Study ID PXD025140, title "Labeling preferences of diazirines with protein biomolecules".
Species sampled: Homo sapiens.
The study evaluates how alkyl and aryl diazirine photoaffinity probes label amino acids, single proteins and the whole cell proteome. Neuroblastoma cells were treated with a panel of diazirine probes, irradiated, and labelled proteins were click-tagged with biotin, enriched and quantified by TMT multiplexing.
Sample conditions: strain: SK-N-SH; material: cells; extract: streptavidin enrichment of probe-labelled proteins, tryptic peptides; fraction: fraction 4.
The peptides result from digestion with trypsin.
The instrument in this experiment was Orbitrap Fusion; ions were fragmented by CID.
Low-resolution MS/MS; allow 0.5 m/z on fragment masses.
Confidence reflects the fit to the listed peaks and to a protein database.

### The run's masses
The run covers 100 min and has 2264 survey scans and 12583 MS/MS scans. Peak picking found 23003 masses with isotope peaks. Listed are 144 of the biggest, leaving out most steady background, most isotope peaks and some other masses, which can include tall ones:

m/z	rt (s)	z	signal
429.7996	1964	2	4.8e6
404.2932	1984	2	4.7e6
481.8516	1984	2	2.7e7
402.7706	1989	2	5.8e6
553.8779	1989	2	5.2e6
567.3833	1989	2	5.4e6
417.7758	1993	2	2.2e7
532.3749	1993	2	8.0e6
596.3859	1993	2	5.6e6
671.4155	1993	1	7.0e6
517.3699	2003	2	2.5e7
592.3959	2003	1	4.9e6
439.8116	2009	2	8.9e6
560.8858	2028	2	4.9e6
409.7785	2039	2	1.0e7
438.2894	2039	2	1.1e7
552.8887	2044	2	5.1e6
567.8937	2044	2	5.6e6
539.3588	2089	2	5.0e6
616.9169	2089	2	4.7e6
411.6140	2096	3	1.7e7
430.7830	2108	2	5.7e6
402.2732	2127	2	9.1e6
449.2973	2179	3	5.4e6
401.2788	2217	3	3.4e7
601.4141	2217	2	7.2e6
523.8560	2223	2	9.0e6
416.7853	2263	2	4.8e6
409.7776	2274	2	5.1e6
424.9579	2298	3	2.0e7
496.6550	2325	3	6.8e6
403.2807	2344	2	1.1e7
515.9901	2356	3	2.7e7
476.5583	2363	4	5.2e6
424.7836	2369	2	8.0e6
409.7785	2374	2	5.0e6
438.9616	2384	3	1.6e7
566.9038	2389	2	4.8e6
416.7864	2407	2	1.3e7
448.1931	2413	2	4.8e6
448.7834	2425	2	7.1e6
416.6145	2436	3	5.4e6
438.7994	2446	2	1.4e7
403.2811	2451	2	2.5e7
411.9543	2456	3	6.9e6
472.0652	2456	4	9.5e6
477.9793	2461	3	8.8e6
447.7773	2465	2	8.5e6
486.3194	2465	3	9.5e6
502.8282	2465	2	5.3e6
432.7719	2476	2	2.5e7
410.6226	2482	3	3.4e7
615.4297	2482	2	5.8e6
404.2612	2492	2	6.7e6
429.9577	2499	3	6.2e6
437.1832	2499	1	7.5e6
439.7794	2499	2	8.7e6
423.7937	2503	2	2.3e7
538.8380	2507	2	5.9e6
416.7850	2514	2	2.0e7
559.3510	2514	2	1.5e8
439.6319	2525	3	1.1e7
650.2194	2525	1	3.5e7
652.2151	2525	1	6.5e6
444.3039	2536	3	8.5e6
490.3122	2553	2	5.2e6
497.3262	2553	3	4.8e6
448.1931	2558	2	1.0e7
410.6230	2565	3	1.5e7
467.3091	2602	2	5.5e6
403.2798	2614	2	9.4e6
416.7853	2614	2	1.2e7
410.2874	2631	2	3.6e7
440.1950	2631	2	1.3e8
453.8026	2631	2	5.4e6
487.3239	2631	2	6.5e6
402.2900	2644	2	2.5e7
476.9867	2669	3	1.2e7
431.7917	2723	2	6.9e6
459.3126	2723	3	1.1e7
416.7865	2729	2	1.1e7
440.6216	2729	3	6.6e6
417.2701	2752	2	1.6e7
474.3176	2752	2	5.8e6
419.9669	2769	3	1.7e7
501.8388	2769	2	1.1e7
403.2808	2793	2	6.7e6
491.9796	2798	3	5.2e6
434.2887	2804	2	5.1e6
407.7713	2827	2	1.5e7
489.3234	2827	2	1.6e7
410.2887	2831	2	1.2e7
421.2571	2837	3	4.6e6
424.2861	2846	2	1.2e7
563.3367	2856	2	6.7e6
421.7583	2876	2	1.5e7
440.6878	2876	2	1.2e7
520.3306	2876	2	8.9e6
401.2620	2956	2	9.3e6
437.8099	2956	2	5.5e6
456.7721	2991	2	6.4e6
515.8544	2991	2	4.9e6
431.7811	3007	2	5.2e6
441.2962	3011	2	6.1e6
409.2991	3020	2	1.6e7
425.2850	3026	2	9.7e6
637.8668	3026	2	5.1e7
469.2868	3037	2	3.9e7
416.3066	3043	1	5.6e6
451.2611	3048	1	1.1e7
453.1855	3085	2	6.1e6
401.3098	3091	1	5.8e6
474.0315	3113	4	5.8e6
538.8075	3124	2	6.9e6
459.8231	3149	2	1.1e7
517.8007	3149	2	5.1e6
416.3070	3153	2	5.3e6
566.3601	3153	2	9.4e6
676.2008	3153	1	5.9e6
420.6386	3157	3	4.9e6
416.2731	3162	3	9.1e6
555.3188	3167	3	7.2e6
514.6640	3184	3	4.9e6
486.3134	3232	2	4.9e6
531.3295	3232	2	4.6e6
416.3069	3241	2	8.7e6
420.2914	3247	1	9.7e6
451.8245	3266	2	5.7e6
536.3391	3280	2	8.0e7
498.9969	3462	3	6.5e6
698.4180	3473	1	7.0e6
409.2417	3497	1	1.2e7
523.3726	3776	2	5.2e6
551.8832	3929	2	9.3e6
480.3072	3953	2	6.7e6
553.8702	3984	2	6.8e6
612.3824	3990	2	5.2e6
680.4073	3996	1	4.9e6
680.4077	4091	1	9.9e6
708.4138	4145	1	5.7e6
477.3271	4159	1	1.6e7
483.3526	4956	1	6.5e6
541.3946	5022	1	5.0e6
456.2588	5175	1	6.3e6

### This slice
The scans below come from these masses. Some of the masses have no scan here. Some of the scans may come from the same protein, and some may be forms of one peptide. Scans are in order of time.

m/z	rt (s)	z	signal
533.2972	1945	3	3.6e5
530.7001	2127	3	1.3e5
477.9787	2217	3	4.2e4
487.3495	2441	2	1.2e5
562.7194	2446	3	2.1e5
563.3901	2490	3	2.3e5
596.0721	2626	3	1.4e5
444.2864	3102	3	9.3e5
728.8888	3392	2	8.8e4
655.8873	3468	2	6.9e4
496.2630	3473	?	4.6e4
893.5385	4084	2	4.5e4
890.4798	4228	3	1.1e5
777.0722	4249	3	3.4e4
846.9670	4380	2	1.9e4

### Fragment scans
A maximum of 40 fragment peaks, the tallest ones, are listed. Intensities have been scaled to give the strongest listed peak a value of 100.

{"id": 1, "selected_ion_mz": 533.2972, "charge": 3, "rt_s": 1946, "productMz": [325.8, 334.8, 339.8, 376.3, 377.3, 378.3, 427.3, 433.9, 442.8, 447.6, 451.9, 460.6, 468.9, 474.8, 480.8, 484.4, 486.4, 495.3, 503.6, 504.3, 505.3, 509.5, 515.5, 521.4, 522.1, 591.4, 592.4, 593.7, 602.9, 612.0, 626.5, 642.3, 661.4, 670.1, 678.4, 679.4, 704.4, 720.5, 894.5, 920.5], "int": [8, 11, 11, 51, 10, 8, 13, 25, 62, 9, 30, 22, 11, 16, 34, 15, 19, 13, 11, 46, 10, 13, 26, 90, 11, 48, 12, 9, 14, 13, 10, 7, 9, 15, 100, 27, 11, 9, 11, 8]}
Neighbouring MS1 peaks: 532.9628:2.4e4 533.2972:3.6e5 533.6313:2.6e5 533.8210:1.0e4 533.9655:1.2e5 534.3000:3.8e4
Interpretation: ASTSK(+229.16)SESSQK(+229.16) - confident, 99%
From: Small ribosomal subunit protein eS6 (RPS6, P62753)
Identified fragments: 376.3 y1 +K(+229.16), 504.3 y2 +Q, 591.4 y3 +S, 678.4 y4 +S, 339.8 y4++, 894.5 y6 +SE, 626.5 y7++ +K(+229.16), 670.1 y8++ +S, 720.5 y9++ +T, 480.8 y9+++, 704.4 b5, 920.5 b7 +SE, 460.6 b7++, 612.0 b10++ +SSQ, 451.9 b7-H2O++, 495.3 b8-H2O++, 602.9 b10-H2O++, 377.3 y1 isotope, 505.3 y2 isotope, 592.4 y3 isotope, 679.4 y4 isotope

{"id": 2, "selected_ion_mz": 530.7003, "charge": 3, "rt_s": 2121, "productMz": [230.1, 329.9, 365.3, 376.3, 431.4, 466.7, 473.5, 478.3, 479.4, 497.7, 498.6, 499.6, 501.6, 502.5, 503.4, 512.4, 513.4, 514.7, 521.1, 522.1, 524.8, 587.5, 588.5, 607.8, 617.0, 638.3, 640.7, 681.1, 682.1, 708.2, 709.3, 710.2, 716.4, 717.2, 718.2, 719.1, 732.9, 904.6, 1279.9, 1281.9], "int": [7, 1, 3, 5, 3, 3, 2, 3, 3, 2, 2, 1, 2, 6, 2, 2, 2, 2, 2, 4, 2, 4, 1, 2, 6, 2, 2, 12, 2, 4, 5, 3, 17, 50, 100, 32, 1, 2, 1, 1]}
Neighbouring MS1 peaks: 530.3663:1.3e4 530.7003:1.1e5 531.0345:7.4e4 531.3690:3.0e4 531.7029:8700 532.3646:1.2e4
Interpretation: (+229.16)-K(+229.16)AAGAK(+229.16)K(+229.16) - probable, 90%
From: Histone H1.5 (H1-5, P16401)
Identified fragments: 376.3 y1 +K(+229.16), 431.4 y4++ +GAK(+229.16), 466.7 y5++ +A, 502.5 y6++ +A, 587.5 b1 +(+229.16)-K(+229.16), 365.3 b3++ +AA, 607.8 b6++ +GAK(+229.16), 716.4 y2-NH3, 588.5 b1 isotope

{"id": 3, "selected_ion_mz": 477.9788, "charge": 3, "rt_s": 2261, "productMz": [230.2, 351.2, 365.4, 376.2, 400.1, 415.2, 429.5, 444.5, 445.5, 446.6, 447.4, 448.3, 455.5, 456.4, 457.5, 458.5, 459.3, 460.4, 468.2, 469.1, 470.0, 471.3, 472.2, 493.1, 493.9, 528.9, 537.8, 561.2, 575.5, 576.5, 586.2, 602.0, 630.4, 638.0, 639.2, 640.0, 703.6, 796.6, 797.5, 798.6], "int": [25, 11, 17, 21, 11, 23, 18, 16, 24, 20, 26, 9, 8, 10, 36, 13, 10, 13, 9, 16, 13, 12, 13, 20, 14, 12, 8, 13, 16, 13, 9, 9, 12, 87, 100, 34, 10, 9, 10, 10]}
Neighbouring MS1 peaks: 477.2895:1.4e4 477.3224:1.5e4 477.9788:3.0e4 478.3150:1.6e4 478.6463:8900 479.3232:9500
Interpretation: (+229.16)-K(+229.16)AAGAGAAK(+229.16) - confident, 98%
From: Histone H1.5 (H1-5, P16401)
Identified fragments: 376.2 y1 +K(+229.16), 447.4 y2 +A, 575.5 y4 +GA, 703.6 y6 +GA, 365.4 b3++ +(+229.16)-K(+229.16)AA, 429.5 b5++ +GA, 457.5 b6++ +G, 528.9 b8++ +AA, 472.2 prec-H2O+++, 448.3 y2 isotope

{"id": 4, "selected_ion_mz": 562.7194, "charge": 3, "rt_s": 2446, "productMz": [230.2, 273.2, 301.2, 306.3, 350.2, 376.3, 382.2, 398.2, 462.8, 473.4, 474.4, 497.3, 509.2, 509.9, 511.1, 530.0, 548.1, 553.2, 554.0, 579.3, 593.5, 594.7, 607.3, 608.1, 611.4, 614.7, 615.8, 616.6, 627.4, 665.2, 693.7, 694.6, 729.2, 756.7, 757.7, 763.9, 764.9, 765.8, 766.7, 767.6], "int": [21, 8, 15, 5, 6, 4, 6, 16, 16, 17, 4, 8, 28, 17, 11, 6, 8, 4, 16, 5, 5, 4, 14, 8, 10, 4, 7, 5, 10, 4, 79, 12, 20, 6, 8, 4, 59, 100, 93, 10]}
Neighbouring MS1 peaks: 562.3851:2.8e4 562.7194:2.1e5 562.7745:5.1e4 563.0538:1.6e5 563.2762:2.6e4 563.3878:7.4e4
Interpretation: (+229.16)-APTK(+229.16)K(+229.16)PK(+229.16) - confident, 98%
From: Histone H1.0 (H1-0, P07305)
Identified fragments: 376.3 y1 +K(+229.16), 473.4 y2 +P, 693.7 y6++, 462.8 y6+++, 301.2 b1 +(+229.16)-A, 398.2 b2 +P, 607.3 b5++ +TK(+229.16)K(+229.16), 273.2 a1, 474.4 y2 isotope

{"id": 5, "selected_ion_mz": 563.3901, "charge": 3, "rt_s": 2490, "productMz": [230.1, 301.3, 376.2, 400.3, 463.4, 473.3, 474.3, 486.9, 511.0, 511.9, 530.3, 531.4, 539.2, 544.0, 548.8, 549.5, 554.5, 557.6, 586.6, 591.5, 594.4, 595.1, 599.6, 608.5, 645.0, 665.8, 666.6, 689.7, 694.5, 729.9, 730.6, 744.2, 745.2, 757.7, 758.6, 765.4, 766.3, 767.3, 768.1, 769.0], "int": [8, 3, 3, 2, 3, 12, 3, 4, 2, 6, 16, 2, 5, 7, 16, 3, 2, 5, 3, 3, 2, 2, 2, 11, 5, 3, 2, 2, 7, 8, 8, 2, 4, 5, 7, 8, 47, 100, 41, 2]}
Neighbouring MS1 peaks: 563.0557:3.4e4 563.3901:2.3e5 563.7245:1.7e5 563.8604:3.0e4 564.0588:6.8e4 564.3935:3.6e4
Interpretation: (+229.16)-AVK(+229.16)K(+229.16)TPK(+229.16) - confident, 99%
From: Histone H1.5 (H1-5, P16401)
Identified fragments: 376.2 y1 +K(+229.16), 473.3 y2 +P, 645.0 y5++ +K(+229.16)K(+229.16)T, 694.5 y6++ +V, 301.3 b1 +(+229.16)-A, 400.3 b2 +V, 757.7 b3 +K(+229.16), 608.5 b5++ +K(+229.16)T, 548.8 b4-H2O++, 474.3 y2 isotope

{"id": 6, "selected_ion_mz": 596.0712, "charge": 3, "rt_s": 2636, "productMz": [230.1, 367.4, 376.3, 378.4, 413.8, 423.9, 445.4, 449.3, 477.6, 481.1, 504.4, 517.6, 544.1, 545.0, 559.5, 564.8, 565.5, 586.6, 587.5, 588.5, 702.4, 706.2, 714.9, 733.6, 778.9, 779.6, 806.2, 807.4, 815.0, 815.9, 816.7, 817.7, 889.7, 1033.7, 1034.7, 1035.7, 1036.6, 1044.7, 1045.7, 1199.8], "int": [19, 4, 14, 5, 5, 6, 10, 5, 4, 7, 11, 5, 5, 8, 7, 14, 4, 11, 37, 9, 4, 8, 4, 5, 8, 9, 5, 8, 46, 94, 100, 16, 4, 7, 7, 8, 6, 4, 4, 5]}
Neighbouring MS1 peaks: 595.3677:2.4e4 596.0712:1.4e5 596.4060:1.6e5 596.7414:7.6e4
Interpretation: (+229.16)-K(+229.16)PAAAGVK(+229.16)K(+229.16) - confident, 99%
From: Histone H1.5 (H1-5, P16401)
Identified fragments: 376.3 y1 +K(+229.16), 733.6 y2 +K(+229.16), 367.4 y2++, 889.7 y4 +GV, 445.4 y4++, 481.1 y5++ +A, 1199.8 y8 +PAA, 587.5 b1 +(+229.16)-K(+229.16), 378.4 b3++ +PA, 413.8 b4++ +A, 449.3 b5++ +A, 706.2 b8++ +GVK(+229.16), 1035.7 b7-H2O, 559.5 a1, 588.5 b1 isotope

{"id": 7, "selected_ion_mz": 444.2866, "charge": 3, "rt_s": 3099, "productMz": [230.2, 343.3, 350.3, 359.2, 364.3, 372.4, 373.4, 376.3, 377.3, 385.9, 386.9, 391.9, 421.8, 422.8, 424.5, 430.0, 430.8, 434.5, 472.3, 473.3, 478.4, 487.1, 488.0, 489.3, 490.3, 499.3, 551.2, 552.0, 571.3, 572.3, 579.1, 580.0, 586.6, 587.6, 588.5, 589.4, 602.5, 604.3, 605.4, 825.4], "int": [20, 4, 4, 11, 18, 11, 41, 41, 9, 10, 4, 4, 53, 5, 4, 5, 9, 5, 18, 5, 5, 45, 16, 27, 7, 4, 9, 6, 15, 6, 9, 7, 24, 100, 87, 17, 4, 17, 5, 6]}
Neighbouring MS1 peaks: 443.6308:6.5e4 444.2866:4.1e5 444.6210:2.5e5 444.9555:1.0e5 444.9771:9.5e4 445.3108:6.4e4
Interpretation: (+229.16)-EIVRDIK(+229.16) - probable, 90%
Identified fragments: 376.3 y1 +K(+229.16), 489.3 y2 +I, 604.3 y3 +D, 487.1 y6++ +IVR, 359.2 b1 +(+229.16)-E, 472.3 b2 +I, 571.3 b3 +V, 364.3 b4++ +R, 421.8 b5++ +D, 377.3 y1 isotope, 473.3 b2 isotope, 490.3 y2 isotope, 572.3 b3 isotope, 605.4 y3 isotope

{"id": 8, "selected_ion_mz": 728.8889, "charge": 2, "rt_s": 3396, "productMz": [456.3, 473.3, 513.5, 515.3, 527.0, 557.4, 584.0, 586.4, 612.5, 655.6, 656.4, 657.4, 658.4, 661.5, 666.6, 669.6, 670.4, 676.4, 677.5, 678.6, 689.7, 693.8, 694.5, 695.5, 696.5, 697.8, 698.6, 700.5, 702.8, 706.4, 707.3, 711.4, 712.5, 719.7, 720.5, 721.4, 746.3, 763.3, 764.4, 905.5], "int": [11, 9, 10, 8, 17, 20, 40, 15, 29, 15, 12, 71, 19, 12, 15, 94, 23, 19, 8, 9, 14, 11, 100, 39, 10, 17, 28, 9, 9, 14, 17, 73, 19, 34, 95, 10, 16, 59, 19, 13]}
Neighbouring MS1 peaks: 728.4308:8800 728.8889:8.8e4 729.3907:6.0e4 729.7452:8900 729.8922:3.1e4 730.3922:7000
Interpretation: (+229.16)-IITHPNFNGNT - confident, 99%
From: Trypsin (P00761, Sus scrofa), a common contaminant
Identified fragments: 763.3 y7, 456.3 b2 +(+229.16)-II, 557.4 b3 +T, 694.5 b4 +H, 905.5 b6 +PN, 584.0 b8++ +FN, 669.6 b10++ +GN, 746.3 y7-NH3, 676.4 b4-H2O, 719.7 prec-H2O++, 677.5 b4-H2O isotope, 695.5 b4 isotope, 764.4 y7 isotope

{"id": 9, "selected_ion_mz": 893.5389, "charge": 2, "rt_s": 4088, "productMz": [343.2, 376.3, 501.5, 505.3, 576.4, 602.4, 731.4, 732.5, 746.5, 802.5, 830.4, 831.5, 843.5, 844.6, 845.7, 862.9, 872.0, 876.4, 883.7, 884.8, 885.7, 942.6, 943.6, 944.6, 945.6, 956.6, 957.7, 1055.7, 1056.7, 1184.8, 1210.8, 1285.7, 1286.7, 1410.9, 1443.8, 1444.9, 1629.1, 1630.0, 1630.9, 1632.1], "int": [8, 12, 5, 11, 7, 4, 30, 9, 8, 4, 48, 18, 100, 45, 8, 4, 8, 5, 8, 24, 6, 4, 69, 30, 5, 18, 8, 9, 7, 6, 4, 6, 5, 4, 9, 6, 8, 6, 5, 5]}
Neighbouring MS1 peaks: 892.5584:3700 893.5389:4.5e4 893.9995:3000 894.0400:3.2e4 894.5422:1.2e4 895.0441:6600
Interpretation: (+229.16)-ELELEVINLQK(+229.16) - probable, 85%
From: Chromosome-associated kinesin KIF4A (KIF4A, O95239)
Identified fragments: 376.3 y1 +K(+229.16), 731.4 y4 +NLQ, 844.6 y5 +I, 943.6 y6 +V, 843.5 b5, 942.6 b6 +V, 1055.7 b7 +I, 884.8 prec-H2O++, 732.5 y4 isotope, 845.7 y5 isotope, 944.6 y6 isotope, 1056.7 b7 isotope

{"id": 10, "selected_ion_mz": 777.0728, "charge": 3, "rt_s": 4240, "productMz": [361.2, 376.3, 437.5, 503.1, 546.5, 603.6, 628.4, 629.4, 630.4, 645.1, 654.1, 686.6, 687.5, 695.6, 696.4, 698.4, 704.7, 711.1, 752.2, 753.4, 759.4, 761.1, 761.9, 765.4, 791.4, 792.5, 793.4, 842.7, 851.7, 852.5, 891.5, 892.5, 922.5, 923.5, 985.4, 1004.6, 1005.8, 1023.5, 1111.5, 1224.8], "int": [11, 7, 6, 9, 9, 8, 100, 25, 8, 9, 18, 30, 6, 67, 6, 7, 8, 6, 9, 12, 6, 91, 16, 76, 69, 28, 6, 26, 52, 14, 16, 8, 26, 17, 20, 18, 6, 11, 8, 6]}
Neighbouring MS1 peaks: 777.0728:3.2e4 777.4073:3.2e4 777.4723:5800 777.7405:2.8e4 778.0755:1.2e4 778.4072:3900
Interpretation: (+229.16)-LYANTVLSGGTTMYPGIADR - probable, 90%
From: Actin, cytoplasmic 1 (ACTB, P60709) (or a close relative)
Identified fragments: 361.2 y3 +ADR, 628.4 y6 +PGI, 791.4 y7 +Y, 922.5 y8 +M, 1023.5 y9 +T, 891.5 b6, 1004.6 b7 +L, 546.5 b8++ +S, 603.6 b10++ +GG, 654.1 b11++ +T, 704.7 b12++ +T, 851.7 b14++ +MY, 711.1 y14-H2O++, 645.1 b11-H2O++, 695.6 b12-H2O++, 761.1 b13-H2O++, 842.7 b14-H2O++, 629.4 y6 isotope, 892.5 b6 isotope, 923.5 y8 isotope, 1005.8 b7 isotope

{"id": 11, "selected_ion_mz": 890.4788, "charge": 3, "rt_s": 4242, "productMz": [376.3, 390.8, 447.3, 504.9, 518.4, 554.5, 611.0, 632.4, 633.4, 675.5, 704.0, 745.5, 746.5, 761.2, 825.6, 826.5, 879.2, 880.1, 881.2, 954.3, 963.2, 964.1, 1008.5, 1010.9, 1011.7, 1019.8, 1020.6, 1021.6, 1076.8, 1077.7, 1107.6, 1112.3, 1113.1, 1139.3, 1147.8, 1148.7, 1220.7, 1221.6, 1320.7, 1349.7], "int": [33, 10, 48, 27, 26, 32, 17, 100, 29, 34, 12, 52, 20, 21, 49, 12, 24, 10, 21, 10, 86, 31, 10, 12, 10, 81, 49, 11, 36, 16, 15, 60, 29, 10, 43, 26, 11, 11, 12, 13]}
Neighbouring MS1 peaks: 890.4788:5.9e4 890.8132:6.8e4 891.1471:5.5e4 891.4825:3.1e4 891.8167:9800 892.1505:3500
Interpretation: (+229.16)-LGEHNIDVLEGNEQFINAAK(+229.16) - confident, 99%
From: Trypsin (P00761, Sus scrofa), a common contaminant
Identified fragments: 376.3 y1 +K(+229.16), 447.3 y2 +A, 518.4 y3 +A, 632.4 y4 +N, 745.5 y5 +I, 1020.6 y7 +QF, 1320.7 y10 +GNE, 390.8 b5++, 1008.5 b7 +ID, 504.9 b7++, 1107.6 b8 +V, 554.5 b8++, 1220.7 b9 +L, 611.0 b9++, 1349.7 b10 +E, 675.5 b10++, 704.0 b11++ +G, 761.2 b12++ +N, 825.6 b13++ +E, 963.2 b15++ +QF, 1019.8 b16++ +I, 1076.8 b17++ +N, 1112.3 b18++ +A, 1147.8 b19++ +A, 633.4 y4 isotope, 746.5 y5 isotope, 1021.6 y7 isotope, 1221.6 b9 isotope

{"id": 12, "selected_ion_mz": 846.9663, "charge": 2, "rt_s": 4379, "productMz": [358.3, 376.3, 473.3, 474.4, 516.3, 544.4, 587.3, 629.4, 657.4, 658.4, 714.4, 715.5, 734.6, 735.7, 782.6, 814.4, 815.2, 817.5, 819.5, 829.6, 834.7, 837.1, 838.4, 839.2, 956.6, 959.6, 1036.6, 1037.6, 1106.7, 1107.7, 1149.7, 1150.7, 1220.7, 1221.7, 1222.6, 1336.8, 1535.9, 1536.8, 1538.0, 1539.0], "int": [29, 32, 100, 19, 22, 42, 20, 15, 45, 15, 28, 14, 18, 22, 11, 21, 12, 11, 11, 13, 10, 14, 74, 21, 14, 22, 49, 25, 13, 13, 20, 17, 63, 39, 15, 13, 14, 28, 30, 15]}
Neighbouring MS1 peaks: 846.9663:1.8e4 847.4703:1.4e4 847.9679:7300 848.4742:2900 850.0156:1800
Interpretation: (+229.16)-GAWLGMNFNPK(+229.16) - confident, 99%
From: C-type mannose receptor 2 (MRC2, Q9UBG0)
Identified fragments: 376.3 y1 +K(+229.16), 473.3 y2 +P, 587.3 y3 +N, 734.6 y4 +F, 1036.6 y7 +GMN, 1149.7 y8 +L, 358.3 b2 +(+229.16)-GA, 544.4 b3 +W, 657.4 b4 +L, 714.4 b5 +G, 959.6 b7 +MN, 1106.7 b8 +F, 1220.7 b9 +N, 516.3 a3, 629.4 a4, 817.5 a6, 838.4 prec-H2O++, 474.4 y2 isotope, 658.4 b4 isotope, 715.5 b5 isotope, 1037.6 y7 isotope, 1150.7 y8 isotope, 1221.7 b9 isotope

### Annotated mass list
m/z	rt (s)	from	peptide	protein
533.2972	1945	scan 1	ASTSK(+229.16)SESSQK(+229.16)	RPS6
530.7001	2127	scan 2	(+229.16)-K(+229.16)AAGAK(+229.16)K(+229.16)	H1-5
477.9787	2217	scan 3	(+229.16)-K(+229.16)AAGAGAAK(+229.16)	H1-5
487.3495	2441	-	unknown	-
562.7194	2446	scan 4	(+229.16)-APTK(+229.16)K(+229.16)PK(+229.16)	H1-0
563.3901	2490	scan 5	(+229.16)-AVK(+229.16)K(+229.16)TPK(+229.16)	H1-5
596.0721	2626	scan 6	(+229.16)-K(+229.16)PAAAGVK(+229.16)K(+229.16)	H1-5
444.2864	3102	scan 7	(+229.16)-EIVRDIK(+229.16)	-
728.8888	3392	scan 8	(+229.16)-IITHPNFNGNT	Trypsin (P00761) of Sus scrofa, a contaminant
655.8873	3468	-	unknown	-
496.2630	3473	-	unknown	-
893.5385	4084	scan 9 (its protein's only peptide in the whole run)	(+229.16)-ELELEVINLQK(+229.16)	KIF4A (rests on one peptide)
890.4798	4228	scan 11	(+229.16)-LGEHNIDVLEGNEQFINAAK(+229.16)	Trypsin (P00761) of Sus scrofa, a contaminant
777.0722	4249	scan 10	(+229.16)-LYANTVLSGGTTMYPGIADR	ACTB (or a close relative)
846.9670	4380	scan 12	(+229.16)-GAWLGMNFNPK(+229.16)	MRC2

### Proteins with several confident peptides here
- Scans 2, 3, 5 and 6: 4 peptides of Histone H1.5 (H1-5, P16401). These scans cover residues 27-35, 144-157 and 161-169 of its 226 residues.
- Scans 8 and 11: 2 peptides of Trypsin (P00761, Sus scrofa), a common contaminant. These scans cover residues 58-88 of its 231 residues.